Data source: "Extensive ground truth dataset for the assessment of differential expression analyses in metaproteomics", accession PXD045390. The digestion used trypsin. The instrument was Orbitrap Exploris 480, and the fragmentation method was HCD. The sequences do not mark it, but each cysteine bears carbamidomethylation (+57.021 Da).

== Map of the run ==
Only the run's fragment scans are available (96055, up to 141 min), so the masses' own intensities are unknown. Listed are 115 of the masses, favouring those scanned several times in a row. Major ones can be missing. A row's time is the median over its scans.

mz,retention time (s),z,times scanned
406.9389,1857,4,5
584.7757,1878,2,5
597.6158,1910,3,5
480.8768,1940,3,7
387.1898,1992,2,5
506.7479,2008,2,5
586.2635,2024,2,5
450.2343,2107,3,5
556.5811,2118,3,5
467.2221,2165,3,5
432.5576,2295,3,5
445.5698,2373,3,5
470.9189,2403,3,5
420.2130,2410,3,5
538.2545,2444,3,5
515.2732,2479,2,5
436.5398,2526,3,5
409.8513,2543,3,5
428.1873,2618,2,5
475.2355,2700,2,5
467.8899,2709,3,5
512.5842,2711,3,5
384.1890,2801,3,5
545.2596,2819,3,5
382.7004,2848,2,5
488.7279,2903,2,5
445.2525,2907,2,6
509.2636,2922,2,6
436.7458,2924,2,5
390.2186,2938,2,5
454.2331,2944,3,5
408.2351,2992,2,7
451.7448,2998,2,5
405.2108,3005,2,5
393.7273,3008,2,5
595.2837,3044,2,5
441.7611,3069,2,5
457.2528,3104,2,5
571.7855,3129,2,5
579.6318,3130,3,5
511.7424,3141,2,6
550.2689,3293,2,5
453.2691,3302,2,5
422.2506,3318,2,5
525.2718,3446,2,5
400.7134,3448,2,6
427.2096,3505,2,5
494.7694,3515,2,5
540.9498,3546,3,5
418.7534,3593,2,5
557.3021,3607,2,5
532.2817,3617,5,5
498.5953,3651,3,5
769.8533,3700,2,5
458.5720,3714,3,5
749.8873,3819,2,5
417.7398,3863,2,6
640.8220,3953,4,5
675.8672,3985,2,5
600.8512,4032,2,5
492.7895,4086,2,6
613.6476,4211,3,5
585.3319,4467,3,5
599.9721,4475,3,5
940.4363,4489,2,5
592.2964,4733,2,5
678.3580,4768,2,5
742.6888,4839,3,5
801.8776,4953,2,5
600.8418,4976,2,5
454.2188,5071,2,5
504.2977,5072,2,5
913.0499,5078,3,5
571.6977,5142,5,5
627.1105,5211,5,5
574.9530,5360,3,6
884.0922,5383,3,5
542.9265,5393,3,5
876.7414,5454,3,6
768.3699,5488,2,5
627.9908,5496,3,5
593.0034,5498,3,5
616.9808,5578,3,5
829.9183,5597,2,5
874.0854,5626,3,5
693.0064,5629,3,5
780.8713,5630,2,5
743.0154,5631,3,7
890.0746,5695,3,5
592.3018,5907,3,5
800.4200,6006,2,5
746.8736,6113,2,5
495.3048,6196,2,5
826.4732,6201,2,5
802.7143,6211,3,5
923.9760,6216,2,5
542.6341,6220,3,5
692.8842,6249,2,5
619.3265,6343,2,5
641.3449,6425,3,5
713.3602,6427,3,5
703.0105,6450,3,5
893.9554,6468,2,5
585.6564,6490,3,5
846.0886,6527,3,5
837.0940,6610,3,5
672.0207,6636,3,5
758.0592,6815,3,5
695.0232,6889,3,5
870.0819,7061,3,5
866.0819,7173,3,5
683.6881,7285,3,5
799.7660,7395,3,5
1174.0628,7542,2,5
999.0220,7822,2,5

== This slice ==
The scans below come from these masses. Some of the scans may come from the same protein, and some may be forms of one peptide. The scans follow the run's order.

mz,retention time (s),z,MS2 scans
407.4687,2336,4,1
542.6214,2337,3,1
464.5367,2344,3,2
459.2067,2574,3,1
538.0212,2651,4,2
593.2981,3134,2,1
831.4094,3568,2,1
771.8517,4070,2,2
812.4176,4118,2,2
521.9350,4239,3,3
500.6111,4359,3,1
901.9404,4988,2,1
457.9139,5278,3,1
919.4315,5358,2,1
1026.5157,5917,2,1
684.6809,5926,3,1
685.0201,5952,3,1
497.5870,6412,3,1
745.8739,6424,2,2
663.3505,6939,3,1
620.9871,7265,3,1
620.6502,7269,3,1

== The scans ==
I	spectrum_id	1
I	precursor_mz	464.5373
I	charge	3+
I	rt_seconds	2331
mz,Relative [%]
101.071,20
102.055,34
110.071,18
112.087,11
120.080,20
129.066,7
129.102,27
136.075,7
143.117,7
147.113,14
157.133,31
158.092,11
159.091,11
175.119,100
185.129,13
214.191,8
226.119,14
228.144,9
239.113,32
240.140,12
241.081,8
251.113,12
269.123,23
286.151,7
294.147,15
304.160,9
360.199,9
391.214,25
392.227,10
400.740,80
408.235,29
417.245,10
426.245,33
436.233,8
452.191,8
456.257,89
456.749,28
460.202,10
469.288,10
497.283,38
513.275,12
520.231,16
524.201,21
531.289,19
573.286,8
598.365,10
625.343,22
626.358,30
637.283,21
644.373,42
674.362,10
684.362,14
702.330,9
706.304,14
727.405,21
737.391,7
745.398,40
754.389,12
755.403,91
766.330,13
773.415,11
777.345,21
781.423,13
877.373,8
Peak assignments: 175.119 is y1, 360.199 is y3, 520.231 is y4, 706.304 is y5, 777.345 is y6, 158.092 is y1-17, 452.191 is b5-64, 110.071 is Imm-H, 112.087 is Imm-R-17, 159.091 is Imm-W
Top hit: M[+15.9949]GSSHVAWCANR [good, 90%]
Source protein: Lectin-like protein BA14k (RL0963, Q1MKP4, Rhizobium johnstonii)
Looks chimeric with: RAPTAQELDDM[+15.9949]K/3 at m/z 464.23, with 147.113 is y1, 228.144 is b2, 294.147 is y2, 426.245 is b4, 497.283 is b5, 524.201 is y4, 625.343 is b6, 637.283 is y5, 766.330 is y6

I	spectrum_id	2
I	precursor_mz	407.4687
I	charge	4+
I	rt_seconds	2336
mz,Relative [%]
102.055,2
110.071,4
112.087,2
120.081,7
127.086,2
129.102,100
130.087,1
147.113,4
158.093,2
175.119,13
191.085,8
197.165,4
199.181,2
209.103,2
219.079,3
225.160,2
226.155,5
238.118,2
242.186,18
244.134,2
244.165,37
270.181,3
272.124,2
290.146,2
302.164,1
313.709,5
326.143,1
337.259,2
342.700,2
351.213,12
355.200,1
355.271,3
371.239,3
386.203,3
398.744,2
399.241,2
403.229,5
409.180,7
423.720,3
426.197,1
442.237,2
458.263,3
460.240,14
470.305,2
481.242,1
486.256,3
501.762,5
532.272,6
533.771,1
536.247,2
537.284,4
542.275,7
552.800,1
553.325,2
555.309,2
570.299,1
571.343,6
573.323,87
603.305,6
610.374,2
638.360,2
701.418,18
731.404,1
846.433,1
Peak assignments: 147.113 is y1, 552.800 is y10^2+, 209.103 is b2, 409.180 is b4, 129.102 is y1-18, 130.087 is y1-17, 102.055 is Imm-E, 110.071 is Imm-H
Top hit: HAEALSGQLQAHHVK as its M+1 isotope [speculative, 25%] / other [fair, 75%]
Source protein: Replication protein A (repAp7a, Q1MA14, Rhizobium johnstonii), if the peptide is right

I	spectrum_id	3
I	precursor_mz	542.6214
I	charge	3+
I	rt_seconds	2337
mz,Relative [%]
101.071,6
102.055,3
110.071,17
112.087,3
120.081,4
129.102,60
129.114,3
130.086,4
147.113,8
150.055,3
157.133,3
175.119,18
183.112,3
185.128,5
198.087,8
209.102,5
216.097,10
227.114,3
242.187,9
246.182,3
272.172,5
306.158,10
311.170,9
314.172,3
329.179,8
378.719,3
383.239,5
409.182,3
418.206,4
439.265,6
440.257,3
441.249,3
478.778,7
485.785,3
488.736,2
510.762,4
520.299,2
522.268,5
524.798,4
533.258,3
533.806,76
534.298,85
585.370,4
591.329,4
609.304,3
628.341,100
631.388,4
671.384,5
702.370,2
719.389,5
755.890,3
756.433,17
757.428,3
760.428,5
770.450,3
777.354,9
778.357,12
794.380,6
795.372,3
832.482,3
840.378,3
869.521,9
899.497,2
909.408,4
Peak assignments: 147.113 is y1, 246.182 is y2, 383.239 is y3, 520.299 is y4, 591.329 is y5, 719.389 is y6, 832.482 is y7, 209.102 is b2, 409.182 is b4, 522.268 is b5, 609.304 is b6, 794.380 is b8, 129.102 is y1-18, 130.086 is y1-17, 702.370 is y6-17, 777.354 is b8-17, 101.071 is Imm-Q, 102.055 is Imm-E, 110.071 is Imm-H
Top hit: HAEALSGQLQAHHVK [good, 90%]
Source protein: Replication protein A (repAp7a, Q1MA14, Rhizobium johnstonii)
Looks chimeric with: QSLKPLGGER/2 at m/z 542.81, with 175.119 is y1, 216.097 is b2, 329.179 is b3, 418.206 is y4, 628.341 is y6, 756.433 is y7, 869.521 is y8

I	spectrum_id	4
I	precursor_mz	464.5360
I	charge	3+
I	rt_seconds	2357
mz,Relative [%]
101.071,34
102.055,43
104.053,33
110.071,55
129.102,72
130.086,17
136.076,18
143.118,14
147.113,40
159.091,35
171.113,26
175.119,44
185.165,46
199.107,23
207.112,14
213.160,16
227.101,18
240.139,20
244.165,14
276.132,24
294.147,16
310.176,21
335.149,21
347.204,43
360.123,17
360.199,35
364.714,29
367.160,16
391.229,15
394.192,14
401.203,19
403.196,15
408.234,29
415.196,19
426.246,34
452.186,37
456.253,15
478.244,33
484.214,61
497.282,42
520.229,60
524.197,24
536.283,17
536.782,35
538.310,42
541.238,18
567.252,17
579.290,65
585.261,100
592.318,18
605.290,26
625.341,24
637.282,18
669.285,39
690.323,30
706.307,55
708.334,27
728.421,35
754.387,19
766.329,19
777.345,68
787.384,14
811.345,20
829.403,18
The same precursor as scan 1 and at about the same time. Shared peaks include that scan's y1, y3, y4, y5 and y6.
Peak assignments: 175.119 is y1, 360.199 is y3, 520.229 is y4, 706.307 is y5, 777.345 is y6, 585.261 is y10-18^2+, 452.186 is b5-64, 104.053 is Imm-M, 110.071 is Imm-H, 159.091 is Imm-W
Top hit: M[+15.9949]GSSHVAWCANR [good, 90%]
Source protein: Lectin-like protein BA14k (RL0963, Q1MKP4, Rhizobium johnstonii)
Looks chimeric with: RAPTAQELDDM[+15.9949]K/3 at m/z 464.23, with 147.113 is y1, 294.147 is y2, 426.246 is b4, 497.282 is b5, 524.197 is y4, 625.341 is b6, 637.282 is y5, 754.387 is b7, 766.329 is y6

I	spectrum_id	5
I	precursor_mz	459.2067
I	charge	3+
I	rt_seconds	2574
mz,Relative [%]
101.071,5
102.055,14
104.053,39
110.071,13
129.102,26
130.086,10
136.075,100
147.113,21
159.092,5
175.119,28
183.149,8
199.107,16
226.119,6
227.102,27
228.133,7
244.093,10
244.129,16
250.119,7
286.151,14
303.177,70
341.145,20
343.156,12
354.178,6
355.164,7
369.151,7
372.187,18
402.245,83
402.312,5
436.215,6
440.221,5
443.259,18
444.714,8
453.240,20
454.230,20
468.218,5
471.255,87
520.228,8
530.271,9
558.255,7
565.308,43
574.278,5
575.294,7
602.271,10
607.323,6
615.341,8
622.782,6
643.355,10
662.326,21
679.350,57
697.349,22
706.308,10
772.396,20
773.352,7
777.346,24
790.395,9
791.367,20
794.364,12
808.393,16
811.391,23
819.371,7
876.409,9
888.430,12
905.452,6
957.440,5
Against scan 4, this peptide measures about 15.99 Da lighter. The peaks in common include that scan's y1, y4, y5 and y6.
Peak assignments: 175.119 is y1, 520.228 is y4, 706.308 is y5, 777.346 is y6, 876.409 is y7, 622.782 is y11^2+, 104.053 is Imm-M, 110.071 is Imm-H, 159.092 is Imm-W
Top hit: MGSSHVAWCANR [good, 90%]
Source protein: Lectin-like protein BA14k (RL0963, Q1MKP4, Rhizobium johnstonii)
Looks chimeric with: KDQVPENYVQR/3 at m/z 459.24, with 244.129 is b2, 303.177 is y2, 372.187 is b3, 402.245 is y3, 471.255 is b4, 565.308 is y4, 679.350 is y5, 697.349 is b6, 808.393 is y6, 811.391 is b7, 905.452 is y7

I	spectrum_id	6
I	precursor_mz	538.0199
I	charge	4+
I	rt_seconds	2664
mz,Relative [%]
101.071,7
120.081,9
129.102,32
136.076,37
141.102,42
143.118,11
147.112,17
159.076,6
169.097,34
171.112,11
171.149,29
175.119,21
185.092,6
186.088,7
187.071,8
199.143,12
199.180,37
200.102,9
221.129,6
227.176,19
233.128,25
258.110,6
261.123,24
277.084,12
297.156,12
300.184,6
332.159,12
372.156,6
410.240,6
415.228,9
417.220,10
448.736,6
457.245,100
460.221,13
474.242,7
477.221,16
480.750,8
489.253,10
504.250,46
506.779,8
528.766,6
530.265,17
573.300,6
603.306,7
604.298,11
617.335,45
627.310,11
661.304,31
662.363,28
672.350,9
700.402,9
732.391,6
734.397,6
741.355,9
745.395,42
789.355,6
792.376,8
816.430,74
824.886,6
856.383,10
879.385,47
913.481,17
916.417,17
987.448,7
Peak assignments: no ion series assigned
Top hit: no reliable match
Seems to contain ions of: YPAQLSGGQR/2 at m/z 538.78, with 175.119 is y1, 261.123 is b2, 332.159 is b3, 417.220 is y4, 460.221 is b4, 504.250 is y5, 573.300 is b5, 617.335 is y6, 745.395 is y7, 816.430 is y8, 913.481 is y9

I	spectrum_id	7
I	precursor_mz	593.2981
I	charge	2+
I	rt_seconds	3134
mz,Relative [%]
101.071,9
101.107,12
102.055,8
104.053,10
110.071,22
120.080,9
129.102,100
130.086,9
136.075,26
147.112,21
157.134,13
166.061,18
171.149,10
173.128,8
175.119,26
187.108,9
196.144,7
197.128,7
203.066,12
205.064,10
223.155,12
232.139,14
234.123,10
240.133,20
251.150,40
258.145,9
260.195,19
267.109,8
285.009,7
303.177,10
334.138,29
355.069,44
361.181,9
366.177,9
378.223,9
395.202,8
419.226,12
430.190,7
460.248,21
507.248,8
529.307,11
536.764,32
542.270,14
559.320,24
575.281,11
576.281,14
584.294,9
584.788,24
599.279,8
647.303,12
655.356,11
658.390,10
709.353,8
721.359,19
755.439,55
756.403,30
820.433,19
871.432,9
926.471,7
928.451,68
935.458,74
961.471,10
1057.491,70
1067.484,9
Peak assignments: 175.119 is y1, 232.139 is y2, 395.202 is y3, 542.270 is y4, 655.356 is y5, 756.403 is y6, 871.432 is y7, 928.451 is y8, 1057.491 is y9, 258.145 is b2, 430.190 is b4, 240.133 is b2-18, 101.107 is a1, 584.294 is p-18^2+, 584.788 is p-17^2+, 102.055 is Imm-E, 120.080 is Imm-F, 136.075 is Imm-Y
Top hit: KEGDTLFYGR [firm, 99%]
Source protein: Replication protein A (repAp7a, Q1MA14, Rhizobium johnstonii)

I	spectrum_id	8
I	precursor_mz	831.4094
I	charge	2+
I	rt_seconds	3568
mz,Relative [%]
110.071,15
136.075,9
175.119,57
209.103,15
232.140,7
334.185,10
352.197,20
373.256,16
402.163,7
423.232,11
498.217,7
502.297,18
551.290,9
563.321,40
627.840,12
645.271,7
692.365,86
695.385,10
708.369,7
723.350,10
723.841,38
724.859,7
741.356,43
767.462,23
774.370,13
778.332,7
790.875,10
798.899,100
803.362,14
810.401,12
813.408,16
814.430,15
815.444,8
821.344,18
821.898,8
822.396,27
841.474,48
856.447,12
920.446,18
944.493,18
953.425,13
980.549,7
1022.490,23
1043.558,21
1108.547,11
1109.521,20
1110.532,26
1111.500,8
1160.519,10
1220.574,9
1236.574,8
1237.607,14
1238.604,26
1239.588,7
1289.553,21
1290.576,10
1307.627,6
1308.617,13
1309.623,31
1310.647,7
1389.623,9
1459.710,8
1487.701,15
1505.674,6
Peak assignments: 175.119 is y1, 373.256 is y3, 502.297 is y4, 841.474 is y7, 563.321 is y9^2+, 627.840 is y10^2+, 692.365 is y11^2+, 821.344 is b6, 1160.519 is b9, 1289.553 is b10, 1487.701 is b12, 980.549 is y8-17, 741.356 is y12-17^2+, 402.163 is b6-18^2+, 1459.710 is a12, 822.396 is p-18^2+, 136.075 is Imm-Y
Top hit: YDEEQRPIEEVVR [firm, 99%]
Source protein: Replication protein A (repAp7a, Q1MA14, Rhizobium johnstonii)
Looks chimeric with: ITHAQSPDDYVSIGR/2 at m/z 829.91, with 232.140 is y2, 352.197 is b3, 423.232 is b4, 551.290 is b5, 1307.627 is y12

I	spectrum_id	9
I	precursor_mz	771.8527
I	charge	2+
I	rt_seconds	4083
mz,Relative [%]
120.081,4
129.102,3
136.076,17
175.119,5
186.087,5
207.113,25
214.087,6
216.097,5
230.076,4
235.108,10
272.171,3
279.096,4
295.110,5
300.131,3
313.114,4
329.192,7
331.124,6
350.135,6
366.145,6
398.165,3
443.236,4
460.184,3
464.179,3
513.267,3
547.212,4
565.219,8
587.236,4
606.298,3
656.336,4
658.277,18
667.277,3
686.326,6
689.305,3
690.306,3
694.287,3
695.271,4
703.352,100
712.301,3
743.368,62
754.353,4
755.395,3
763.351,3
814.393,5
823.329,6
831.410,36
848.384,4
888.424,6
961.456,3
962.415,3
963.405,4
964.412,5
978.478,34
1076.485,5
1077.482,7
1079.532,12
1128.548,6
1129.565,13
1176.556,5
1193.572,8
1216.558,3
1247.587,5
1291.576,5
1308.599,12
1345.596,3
Peak assignments: 175.119 is y1, 272.171 is y2, 329.192 is y3, 443.236 is y4, 606.298 is y5, 703.352 is y6, 831.410 is y7, 978.478 is y8, 1079.532 is y9, 1193.572 is y10, 1308.599 is y11, 235.108 is b2, 350.135 is b3, 464.179 is b4, 565.219 is b5, 712.301 is b6, 686.326 is y6-17, 814.393 is y7-17, 961.456 is y8-17, 1176.556 is y10-17, 1291.576 is y11-17, 547.212 is b5-18, 694.287 is b6-18, 695.271 is b6-17, 823.329 is b7-17, 207.113 is a2, 216.097 is int NT, 230.076 is int DN, 279.096 is int YD, 313.114 is int DNT-18, 331.124 is int DNT, 120.081 is Imm-F, 136.076 is Imm-Y
Top hit: AYDNTFQPYNGPR [firm, 99%]
Source protein: Lectin-like protein BA14k (RL0963, Q1MKP4, Rhizobium johnstonii)

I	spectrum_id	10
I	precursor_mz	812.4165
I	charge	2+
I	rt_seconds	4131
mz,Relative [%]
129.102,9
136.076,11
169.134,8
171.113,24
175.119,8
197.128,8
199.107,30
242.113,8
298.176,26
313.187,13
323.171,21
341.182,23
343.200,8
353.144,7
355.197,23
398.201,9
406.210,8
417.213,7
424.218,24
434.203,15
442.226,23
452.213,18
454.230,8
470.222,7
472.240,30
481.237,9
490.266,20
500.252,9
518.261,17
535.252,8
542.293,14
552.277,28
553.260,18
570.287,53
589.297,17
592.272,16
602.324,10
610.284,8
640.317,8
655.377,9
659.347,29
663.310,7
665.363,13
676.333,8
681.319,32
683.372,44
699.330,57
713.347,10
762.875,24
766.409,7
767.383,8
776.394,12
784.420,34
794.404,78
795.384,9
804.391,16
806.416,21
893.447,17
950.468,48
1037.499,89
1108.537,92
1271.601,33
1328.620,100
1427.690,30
Peak assignments: no ion series assigned
Top hit: no confident match
Seems to contain ions of: TPVGYASGSFGPTTAGR/2 at m/z 813.40, with 175.119 is y1, 199.107 is b2, 298.176 is b3, 355.197 is b4, 518.261 is b5, 589.297 is b6, 602.324 is y6, 659.347 is y7, 676.333 is b7, 806.416 is y8, 893.447 is y9, 950.468 is y10, 1037.499 is y11, 1108.537 is y12, 1271.601 is y13, 1328.620 is y14, 1427.690 is y15

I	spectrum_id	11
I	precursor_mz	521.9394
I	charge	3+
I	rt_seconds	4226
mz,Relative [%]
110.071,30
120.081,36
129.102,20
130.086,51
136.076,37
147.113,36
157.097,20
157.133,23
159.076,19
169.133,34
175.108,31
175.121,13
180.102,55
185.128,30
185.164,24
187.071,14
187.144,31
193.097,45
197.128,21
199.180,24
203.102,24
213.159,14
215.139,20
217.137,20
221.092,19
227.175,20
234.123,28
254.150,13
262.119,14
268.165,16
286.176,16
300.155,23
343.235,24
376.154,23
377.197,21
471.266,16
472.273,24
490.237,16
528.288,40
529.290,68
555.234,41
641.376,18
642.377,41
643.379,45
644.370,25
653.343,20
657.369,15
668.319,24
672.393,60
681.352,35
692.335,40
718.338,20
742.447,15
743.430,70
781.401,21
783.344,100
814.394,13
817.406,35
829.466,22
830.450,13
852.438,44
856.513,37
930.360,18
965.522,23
Peak assignments: 175.121 is y1, 377.197 is y3, 653.343 is y5, 781.401 is y6, 852.438 is y7, 965.522 is y8, 681.352 is y12^2+, 203.102 is b2, 472.273 is y4-18, 175.108 is a2, 110.071 is Imm-H, 136.076 is Imm-Y
Top hit: TTTSAHLAQYLAMR [firm, 99%]
Source protein: Replication protein A (repAp7a, Q1MA14, Rhizobium johnstonii)
Looks chimeric with: LM[+15.9949]DIGCYR/2 at m/z 522.23, with 376.154 is b3, 555.234 is y4, 668.319 is y5, 783.344 is y6

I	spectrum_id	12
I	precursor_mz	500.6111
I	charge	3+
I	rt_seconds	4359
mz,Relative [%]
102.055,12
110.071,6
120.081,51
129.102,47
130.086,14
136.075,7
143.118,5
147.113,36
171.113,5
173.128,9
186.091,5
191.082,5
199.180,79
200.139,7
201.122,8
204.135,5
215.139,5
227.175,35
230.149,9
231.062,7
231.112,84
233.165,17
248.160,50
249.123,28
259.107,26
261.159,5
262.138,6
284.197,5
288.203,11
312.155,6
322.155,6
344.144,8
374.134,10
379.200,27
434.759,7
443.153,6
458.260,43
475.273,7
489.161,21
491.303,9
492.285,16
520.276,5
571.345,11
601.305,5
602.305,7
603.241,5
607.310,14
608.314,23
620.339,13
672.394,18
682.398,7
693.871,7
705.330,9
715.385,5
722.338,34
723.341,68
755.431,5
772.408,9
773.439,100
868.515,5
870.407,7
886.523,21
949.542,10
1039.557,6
Peak assignments: 147.113 is y1, 682.398 is y5, 1039.557 is y8, 520.276 is y8^2+, 620.339 is y10^2+, 693.871 is y11^2+, 261.159 is b2, 129.102 is y1-18, 130.086 is y1-17, 200.139 is y3-17^2+, 233.165 is a2, 102.055 is Imm-E, 110.071 is Imm-H, 120.081 is Imm-F
Top hit: IFSIEDIHEIRK [good, 90%]
Source protein: Replication protein A (repAp7a, Q1MA14, Rhizobium johnstonii)
Looks chimeric with: ILTTLPVDK/2 at m/z 500.31, with 227.175 is b2, 262.138 is y2, 458.260 is y4, 571.345 is y5, 672.394 is y6, 773.439 is y7, 886.523 is y8

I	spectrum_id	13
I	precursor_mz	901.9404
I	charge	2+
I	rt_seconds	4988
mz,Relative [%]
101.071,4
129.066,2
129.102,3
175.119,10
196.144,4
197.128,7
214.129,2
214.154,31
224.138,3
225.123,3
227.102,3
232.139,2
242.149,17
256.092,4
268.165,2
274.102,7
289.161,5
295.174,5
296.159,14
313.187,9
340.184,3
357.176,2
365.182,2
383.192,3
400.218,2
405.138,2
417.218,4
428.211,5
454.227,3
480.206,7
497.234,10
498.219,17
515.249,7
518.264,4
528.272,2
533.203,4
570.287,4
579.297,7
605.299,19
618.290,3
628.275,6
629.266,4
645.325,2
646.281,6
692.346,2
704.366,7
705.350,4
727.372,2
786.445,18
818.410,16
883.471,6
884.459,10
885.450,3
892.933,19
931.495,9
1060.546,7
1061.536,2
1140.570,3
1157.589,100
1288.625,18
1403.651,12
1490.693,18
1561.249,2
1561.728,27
Peak assignments: 175.119 is y1, 232.139 is y2, 289.161 is y3, 417.218 is y5, 518.264 is y6, 605.299 is y7, 704.366 is y8, 818.410 is y9, 931.495 is y10, 1060.546 is y11, 1157.589 is y12, 579.297 is y12^2+, 1288.625 is y13, 1403.651 is y14, 1490.693 is y15, 1561.728 is y16, 242.149 is b2, 313.187 is b3, 400.218 is b4, 515.249 is b5, 646.281 is b6, 214.129 is y2-18, 1140.570 is y12-17, 570.287 is y12-18^2+, 224.138 is b2-18, 225.123 is b2-17, 295.174 is b3-18, 296.159 is b3-17, 383.192 is b4-17, 497.234 is b5-18, 498.219 is b5-17, 628.275 is b6-18, 629.266 is b6-17, 101.071 is a1, 214.154 is a2, 618.290 is a6, 892.933 is p-18^2+, 129.066 is int GA, 227.102 is int PE, 256.092 is int ASD-18, 274.102 is int ASD, 340.184 is int PEL, 357.176 is int ELN, 454.227 is int PELN
Top hit: QIASDMPELNVSTGAGGR [firm, 99%]
Source protein: Replication protein A (repAp7a, Q1MA14, Rhizobium johnstonii)

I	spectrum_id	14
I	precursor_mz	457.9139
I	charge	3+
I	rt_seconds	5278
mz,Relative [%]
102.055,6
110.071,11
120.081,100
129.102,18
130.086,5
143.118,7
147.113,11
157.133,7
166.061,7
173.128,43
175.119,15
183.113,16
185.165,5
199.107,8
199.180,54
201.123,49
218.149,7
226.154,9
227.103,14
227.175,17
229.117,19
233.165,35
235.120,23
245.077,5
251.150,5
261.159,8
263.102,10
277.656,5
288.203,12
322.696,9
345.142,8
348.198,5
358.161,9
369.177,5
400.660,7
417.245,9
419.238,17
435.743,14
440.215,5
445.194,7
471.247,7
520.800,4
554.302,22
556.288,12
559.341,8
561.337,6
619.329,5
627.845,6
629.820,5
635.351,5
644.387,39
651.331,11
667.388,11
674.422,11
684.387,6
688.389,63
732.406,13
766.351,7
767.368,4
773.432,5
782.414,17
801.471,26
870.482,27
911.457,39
Against scan 12, the neutral mass is about 128.09 Da lighter. The peaks in common include that scan's b2. Moved by the same mass, divided by the ion's charge: that scan's y5 to 554.302 (y4 here), y8 to 911.457 (y7 here), y10^2+ to 556.288 (y9^2+ here), y11^2+ to 629.820 (y10^2+ here).
Peak assignments: 175.119 is y1, 288.203 is y2, 417.245 is y3, 554.302 is y4, 277.656 is y4^2+, 667.388 is y5, 782.414 is y6, 911.457 is y7, 556.288 is y9^2+, 629.820 is y10^2+, 261.159 is b2, 233.165 is a2, 358.161 is int IED, 445.194 is int SIED, 471.247 is int IEDI, 102.055 is Imm-E, 110.071 is Imm-H, 120.081 is Imm-F
Top hit: IFSIEDIHEIR [firm, 99%]
Source protein: Replication protein A (repAp7a, Q1MA14, Rhizobium johnstonii)
Looks chimeric with: LDPHLVDGLPEPKPFR/4 at m/z 458.25, with 229.117 is b2, 419.238 is y3, 644.387 is y5, 773.432 is y6, 870.482 is y7

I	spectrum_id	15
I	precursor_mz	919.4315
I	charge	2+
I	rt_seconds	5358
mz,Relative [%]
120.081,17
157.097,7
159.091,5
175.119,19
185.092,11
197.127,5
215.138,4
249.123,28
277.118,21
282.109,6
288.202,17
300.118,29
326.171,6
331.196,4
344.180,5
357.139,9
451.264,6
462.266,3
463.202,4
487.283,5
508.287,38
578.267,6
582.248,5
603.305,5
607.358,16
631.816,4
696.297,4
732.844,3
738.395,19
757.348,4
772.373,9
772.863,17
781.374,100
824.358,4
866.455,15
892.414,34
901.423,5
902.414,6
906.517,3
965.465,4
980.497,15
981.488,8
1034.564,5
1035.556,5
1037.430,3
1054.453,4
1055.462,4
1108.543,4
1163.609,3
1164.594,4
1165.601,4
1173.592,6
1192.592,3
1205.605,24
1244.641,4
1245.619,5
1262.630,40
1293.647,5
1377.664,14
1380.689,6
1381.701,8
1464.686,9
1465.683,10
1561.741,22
Peak assignments: 175.119 is y1, 288.202 is y2, 451.264 is y3, 508.287 is y4, 607.358 is y5, 738.395 is y6, 866.455 is y7, 980.497 is y8, 1108.543 is y9, 1205.605 is y10, 603.305 is y10^2+, 1262.630 is y11, 631.816 is y11^2+, 1377.664 is y12, 1464.686 is y13, 732.844 is y13^2+, 1561.741 is y14, 781.374 is y14^2+, 277.118 is b2, 772.373 is y14-18^2+, 772.863 is y14-17^2+, 249.123 is a2, 157.097 is int VG, 185.092 is int PS, 282.109 is int PSD-18, 300.118 is int PSD, 357.139 is int PSDG, 582.248 is int PSDGPQ, 120.081 is Imm-F, 1465.683 is y13 iso1
Top hit: FEPSDGPQNQMVGYLR [firm, 99%]
Source protein: Replication protein A (repAp7a, Q1MA14, Rhizobium johnstonii)

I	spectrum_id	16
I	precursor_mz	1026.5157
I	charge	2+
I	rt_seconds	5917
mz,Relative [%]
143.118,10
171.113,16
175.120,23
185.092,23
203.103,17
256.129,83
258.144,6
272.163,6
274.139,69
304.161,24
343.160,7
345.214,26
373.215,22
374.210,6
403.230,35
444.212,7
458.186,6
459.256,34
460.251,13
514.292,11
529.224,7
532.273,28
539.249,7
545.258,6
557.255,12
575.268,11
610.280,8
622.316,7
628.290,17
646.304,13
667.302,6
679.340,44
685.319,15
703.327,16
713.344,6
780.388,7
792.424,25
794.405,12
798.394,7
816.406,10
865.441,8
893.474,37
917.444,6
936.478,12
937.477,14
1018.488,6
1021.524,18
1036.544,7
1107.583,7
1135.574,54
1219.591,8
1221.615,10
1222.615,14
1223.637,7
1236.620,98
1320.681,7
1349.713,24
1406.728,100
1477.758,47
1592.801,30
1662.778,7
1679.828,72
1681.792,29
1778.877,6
Peak assignments: 175.120 is y1, 304.161 is y2, 403.230 is y3, 532.273 is y4, 679.340 is y5, 792.424 is y6, 893.474 is y7, 1021.524 is y8, 1135.574 is y9, 1236.620 is y10, 1349.713 is y11, 1406.728 is y12, 1477.758 is y13, 1592.801 is y14, 1679.828 is y15, 1778.877 is y16, 203.103 is b2, 274.139 is b3, 575.268 is b6, 646.304 is b7, 703.327 is b8, 816.406 is b9, 1219.591 is y10-17, 1662.778 is y15-17, 185.092 is b2-18, 256.129 is b3-18, 557.255 is b6-18, 628.290 is b7-18, 685.319 is b8-18, 798.394 is b9-18, 143.118 is int AV-28, 171.113 is int AV, 258.144 is int AVS
Top hit: TTAVSDAGLTNQTLFEVER [firm, 99%]
Source protein: Replication protein A (repAp7a, Q1MA14, Rhizobium johnstonii)

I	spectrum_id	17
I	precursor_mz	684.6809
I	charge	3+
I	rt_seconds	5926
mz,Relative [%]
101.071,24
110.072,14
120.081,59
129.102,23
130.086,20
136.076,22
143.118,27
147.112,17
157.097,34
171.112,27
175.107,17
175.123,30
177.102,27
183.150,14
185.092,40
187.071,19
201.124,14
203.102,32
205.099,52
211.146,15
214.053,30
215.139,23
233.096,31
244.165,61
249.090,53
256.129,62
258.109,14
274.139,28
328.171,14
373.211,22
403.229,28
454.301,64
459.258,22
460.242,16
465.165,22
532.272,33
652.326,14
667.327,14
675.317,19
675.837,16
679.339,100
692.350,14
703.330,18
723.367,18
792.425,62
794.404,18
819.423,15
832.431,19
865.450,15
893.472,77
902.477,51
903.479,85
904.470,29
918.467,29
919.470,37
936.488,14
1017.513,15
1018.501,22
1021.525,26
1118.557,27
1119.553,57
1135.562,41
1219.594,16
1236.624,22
The same neutral mass as scan 16, at another charge and at about the same time. Shared peaks include scan 16's y3, y4, y5, y6, y7, y8, y9 and y10.
Peak assignments: 403.229 is y3, 532.272 is y4, 679.339 is y5, 792.425 is y6, 893.472 is y7, 1021.525 is y8, 1135.562 is y9, 1236.624 is y10, 203.102 is b2, 274.139 is b3, 373.211 is b4, 460.242 is b5, 703.330 is b8, 1118.557 is y9-17, 1219.594 is y10-17, 185.092 is b2-18, 256.129 is b3-18, 175.107 is a2, 101.071 is Imm-Q, 120.081 is Imm-F
Top hit: TTAVSDAGLTNQTLFEVER [firm, 99%]
Source protein: Replication protein A (repAp7a, Q1MA14, Rhizobium johnstonii)

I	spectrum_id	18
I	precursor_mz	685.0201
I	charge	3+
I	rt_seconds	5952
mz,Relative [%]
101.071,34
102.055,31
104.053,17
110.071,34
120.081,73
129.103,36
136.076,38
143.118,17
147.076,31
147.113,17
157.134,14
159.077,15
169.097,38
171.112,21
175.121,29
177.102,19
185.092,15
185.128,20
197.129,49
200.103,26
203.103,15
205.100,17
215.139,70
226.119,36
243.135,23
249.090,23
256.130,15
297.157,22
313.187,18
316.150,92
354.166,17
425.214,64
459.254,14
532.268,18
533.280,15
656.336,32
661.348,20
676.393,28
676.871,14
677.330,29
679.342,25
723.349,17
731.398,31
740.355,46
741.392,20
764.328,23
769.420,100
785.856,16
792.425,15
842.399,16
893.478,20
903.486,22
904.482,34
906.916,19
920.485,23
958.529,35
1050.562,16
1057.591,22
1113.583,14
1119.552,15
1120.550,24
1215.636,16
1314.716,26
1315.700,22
Peak assignments: 175.121 is y1, 532.268 is y4, 679.342 is y5, 792.425 is y6, 893.478 is y7, 203.103 is b2, 185.092 is b2-18, 256.130 is b3-18, 101.071 is Imm-Q, 102.055 is Imm-E, 120.081 is Imm-F
Top hit: TTAVSDAGLTNQTLFEVER as its M+1 isotope [good, 85%] / other [speculative, 15%]
Source protein: Replication protein A (repAp7a, Q1MA14, Rhizobium johnstonii)

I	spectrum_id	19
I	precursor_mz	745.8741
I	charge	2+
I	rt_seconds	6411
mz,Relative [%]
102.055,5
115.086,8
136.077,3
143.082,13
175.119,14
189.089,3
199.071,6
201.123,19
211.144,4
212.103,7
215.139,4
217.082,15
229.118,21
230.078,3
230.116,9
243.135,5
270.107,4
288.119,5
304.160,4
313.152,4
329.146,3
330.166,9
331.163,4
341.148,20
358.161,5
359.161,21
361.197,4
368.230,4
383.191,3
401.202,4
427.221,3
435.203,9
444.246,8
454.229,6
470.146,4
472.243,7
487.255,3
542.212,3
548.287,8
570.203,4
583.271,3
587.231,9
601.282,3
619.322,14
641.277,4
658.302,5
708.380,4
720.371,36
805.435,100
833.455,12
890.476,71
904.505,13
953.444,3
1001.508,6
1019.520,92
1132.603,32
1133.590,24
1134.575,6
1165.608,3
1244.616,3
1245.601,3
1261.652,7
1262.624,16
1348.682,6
Peak assignments: 175.119 is y1, 304.160 is y2, 435.203 is y3, 548.287 is y4, 619.322 is y5, 720.371 is y6, 833.455 is y7, 890.476 is y8, 1019.520 is y9, 1132.603 is y10, 1261.652 is y11, 1348.682 is y12, 143.082 is b2, 230.116 is b3, 359.161 is b4, 472.243 is b5, 601.282 is b6, 658.302 is b7, 1001.508 is y9-18, 1244.616 is y11-17, 212.103 is b3-18, 341.148 is b4-18, 454.229 is b5-18, 583.271 is b6-18, 115.086 is a2, 331.163 is a4, 444.246 is a5, 189.089 is int SE-28, 199.071 is int SE-18, 215.139 is int LT, 217.082 is int SE, 243.135 is int EI, 270.107 is int ASE-18, 288.119 is int ASE, 330.166 is int SEI, 401.202 is int ASEI, 102.055 is Imm-E
Top hit: AASEIEGLTALMER [good, 90%]
Source protein: Replication protein A (repAp7a, Q1MA14, Rhizobium johnstonii)
Looks chimeric with: VEENDVPSFLWR/2 at m/z 745.87, with 229.118 is b2, 358.161 is b3, 361.197 is y2, 587.231 is b5, 708.380 is y5, 805.435 is y6, 904.505 is y7, 1262.624 is y10

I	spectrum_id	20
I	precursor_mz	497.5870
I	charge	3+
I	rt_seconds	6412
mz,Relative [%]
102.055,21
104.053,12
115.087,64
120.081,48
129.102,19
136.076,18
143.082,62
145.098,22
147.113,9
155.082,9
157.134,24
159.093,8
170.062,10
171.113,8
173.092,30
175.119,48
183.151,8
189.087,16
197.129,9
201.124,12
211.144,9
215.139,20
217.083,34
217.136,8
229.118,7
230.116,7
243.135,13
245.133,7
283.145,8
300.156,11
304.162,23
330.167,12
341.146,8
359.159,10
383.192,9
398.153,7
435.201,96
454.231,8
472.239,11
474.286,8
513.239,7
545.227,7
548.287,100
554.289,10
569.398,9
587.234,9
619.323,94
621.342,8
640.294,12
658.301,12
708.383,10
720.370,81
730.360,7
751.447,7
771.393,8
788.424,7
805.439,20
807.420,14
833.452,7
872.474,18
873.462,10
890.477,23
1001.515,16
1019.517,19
The same neutral mass as scan 19, at another charge and at about the same time. Shared peaks include that scan's y2, y3, y4, y5, y6, y7, y8 and y9.
Peak assignments: 175.119 is y1, 304.162 is y2, 435.201 is y3, 548.287 is y4, 619.323 is y5, 720.370 is y6, 833.452 is y7, 890.477 is y8, 1019.517 is y9, 143.082 is b2, 230.116 is b3, 359.159 is b4, 472.239 is b5, 658.301 is b7, 771.393 is b8, 872.474 is y8-18, 1001.515 is y9-18, 341.146 is b4-18, 454.231 is b5-18, 640.294 is b7-18, 115.087 is a2, 145.098 is int TA-28, 155.082 is int TA-18, 171.113 is int GL, 173.092 is int TA, 189.087 is int SE-28, 197.129 is int LT-18, 215.139 is int LT, 217.083 is int SE, 217.136 is int LM-28, 243.135 is int EI, 245.133 is int LM, 300.156 is int IEG, 330.167 is int SEI, 102.055 is Imm-E, 104.053 is Imm-M
Top hit: AASEIEGLTALMER [firm, 99%]
Source protein: Replication protein A (repAp7a, Q1MA14, Rhizobium johnstonii)

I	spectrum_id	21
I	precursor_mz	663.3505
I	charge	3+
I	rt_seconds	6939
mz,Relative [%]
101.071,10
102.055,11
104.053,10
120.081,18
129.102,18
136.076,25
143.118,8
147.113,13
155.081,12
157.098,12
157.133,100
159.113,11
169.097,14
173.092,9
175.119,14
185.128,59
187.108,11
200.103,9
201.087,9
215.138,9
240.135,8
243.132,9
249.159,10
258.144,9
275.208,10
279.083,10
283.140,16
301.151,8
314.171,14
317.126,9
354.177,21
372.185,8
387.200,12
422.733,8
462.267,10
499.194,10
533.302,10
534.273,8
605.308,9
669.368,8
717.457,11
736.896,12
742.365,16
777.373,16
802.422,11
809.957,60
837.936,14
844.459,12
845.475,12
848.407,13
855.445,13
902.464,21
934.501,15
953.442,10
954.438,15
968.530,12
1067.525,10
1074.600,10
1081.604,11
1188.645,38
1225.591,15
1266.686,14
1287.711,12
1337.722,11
Peak assignments: 147.113 is y1, 275.208 is y2, 717.457 is y6, 1074.600 is y9, 1188.645 is y10, 1287.711 is y11, 736.896 is y13^2+, 802.422 is y14^2+, 837.936 is y15^2+, 902.464 is y16^2+, 185.128 is b2, 314.171 is b3, 129.102 is y1-18, 157.133 is a2, 317.126 is int AMN, 102.055 is Imm-E, 104.053 is Imm-M
Top hit: ALEAMNAVNDEIESLIKK [firm, 99%]
Source protein: Replication protein A (repAp7a, Q1MA14, Rhizobium johnstonii)
Looks chimeric with: GAATAPALAGQLLLHAFPDR/3 at m/z 664.03, with 175.119 is y1, 200.103 is b3, 301.151 is b4, 372.185 is b5, 387.200 is y3, 605.308 is y5, 742.365 is y6, 855.445 is y7, 968.530 is y8

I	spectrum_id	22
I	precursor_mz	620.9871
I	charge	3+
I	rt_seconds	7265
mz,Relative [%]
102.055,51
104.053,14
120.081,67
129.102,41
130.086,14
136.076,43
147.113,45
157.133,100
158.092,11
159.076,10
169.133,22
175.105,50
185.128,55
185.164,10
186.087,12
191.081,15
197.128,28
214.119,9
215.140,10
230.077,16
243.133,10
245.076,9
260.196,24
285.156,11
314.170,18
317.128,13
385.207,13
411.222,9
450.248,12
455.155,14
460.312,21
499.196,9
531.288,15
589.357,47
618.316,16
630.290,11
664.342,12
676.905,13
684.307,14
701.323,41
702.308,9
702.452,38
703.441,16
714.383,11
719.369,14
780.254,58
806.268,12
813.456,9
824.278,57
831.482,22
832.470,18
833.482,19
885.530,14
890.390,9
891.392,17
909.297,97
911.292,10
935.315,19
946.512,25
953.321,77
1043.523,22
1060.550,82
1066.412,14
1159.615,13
Peak assignments: 147.113 is y1, 260.196 is y2, 460.312 is y4, 589.357 is y5, 831.482 is y7, 946.512 is y8, 1060.550 is y9, 1159.615 is y10, 185.128 is b2, 314.170 is b3, 385.207 is b4, 630.290 is b6, 701.323 is b7, 129.102 is y1-18, 130.086 is y1-17, 1043.523 is y9-17, 664.342 is y12-17^2+, 684.307 is b7-17, 157.133 is a2, 285.156 is int NAV, 317.128 is int AMN, 102.055 is Imm-E, 104.053 is Imm-M
Top hit: ALEAMNAVNDEIESLIK as its M+1 isotope [firm, 99%]
Source protein: Replication protein A (repAp7a, Q1MA14, Rhizobium johnstonii)

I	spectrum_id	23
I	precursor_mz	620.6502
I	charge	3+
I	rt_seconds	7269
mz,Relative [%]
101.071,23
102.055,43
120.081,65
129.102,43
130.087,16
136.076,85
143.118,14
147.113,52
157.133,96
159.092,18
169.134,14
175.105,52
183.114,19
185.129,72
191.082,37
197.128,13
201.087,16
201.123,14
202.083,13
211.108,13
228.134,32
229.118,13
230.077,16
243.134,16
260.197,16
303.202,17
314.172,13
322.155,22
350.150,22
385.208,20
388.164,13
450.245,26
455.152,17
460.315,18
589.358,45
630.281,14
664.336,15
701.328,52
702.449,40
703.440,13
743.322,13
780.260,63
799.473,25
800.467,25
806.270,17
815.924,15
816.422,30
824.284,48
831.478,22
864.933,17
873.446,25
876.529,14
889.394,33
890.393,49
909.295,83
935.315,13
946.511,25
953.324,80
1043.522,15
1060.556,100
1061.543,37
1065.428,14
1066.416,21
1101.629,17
Against scan 21, the neutral mass is about 128.10 Da lighter. Shared peaks include scan 21's b2, b3 and y1. Shifted by that mass: that scan's y6 to 589.358 (y5 here), y9 to 946.511 (y8 here), y10 to 1060.556 (y9 here).
Peak assignments: 147.113 is y1, 260.197 is y2, 460.315 is y4, 589.358 is y5, 702.449 is y6, 831.478 is y7, 946.511 is y8, 1060.556 is y9, 185.129 is b2, 314.172 is b3, 385.208 is b4, 701.328 is b7, 129.102 is y1-18, 130.087 is y1-17, 1043.522 is y9-17, 664.336 is y12-17^2+, 157.133 is a2, 388.164 is int AMNA, 102.055 is Imm-E
Top hit: ALEAMNAVNDEIESLIK [firm, 99%]
Source protein: Replication protein A (repAp7a, Q1MA14, Rhizobium johnstonii)

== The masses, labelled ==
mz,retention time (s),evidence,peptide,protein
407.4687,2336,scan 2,HAEALSGQLQAHHVK as its M+1 isotope (only a guess),"repAp7a, if the peptide is right"
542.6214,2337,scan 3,HAEALSGQLQAHHVK,repAp7a
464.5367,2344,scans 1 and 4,M[+15.9949]GSSHVAWCANR,Lectin-like protein BA14k (Q1MKP4)
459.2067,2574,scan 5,MGSSHVAWCANR,Lectin-like protein BA14k (Q1MKP4)
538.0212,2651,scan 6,unknown,-
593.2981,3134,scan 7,KEGDTLFYGR,repAp7a
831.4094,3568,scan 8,YDEEQRPIEEVVR,repAp7a
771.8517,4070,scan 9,AYDNTFQPYNGPR,Lectin-like protein BA14k (Q1MKP4)
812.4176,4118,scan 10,unknown,-
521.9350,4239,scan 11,TTTSAHLAQYLAMR,repAp7a
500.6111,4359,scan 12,IFSIEDIHEIRK,repAp7a
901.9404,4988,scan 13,QIASDMPELNVSTGAGGR,repAp7a
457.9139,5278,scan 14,IFSIEDIHEIR,repAp7a
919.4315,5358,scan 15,FEPSDGPQNQMVGYLR,repAp7a
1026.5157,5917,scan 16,TTAVSDAGLTNQTLFEVER,repAp7a
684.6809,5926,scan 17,TTAVSDAGLTNQTLFEVER,repAp7a
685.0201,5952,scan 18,TTAVSDAGLTNQTLFEVER as its M+1 isotope,repAp7a
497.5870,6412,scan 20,AASEIEGLTALMER,repAp7a
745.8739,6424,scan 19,AASEIEGLTALMER,repAp7a
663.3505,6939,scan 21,ALEAMNAVNDEIESLIKK,repAp7a
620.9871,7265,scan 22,ALEAMNAVNDEIESLIK as its M+1 isotope,repAp7a
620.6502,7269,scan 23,ALEAMNAVNDEIESLIK,repAp7a

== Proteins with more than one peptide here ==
- Scans 1, 4, 5 and 9: 2 peptides of Lectin-like protein BA14k (RL0963, Q1MKP4, Rhizobium johnstonii). These scans cover residues 123-134 and 140-152 of its 159 residues.
- Scans 3, 7, 8, 11, 12, 13, 14, 15, 16, 17, 18, 19, 20, 21, 22 and 23: 12 peptides of Replication protein A (repAp7a, Q1MA14, Rhizobium johnstonii). These scans cover residues 8-36, 67-84, 86-97, 134-147, 186-198, 229-238, 322-337, 352-370 and 381-398 of its 404 residues. Scan 2 may belong here too.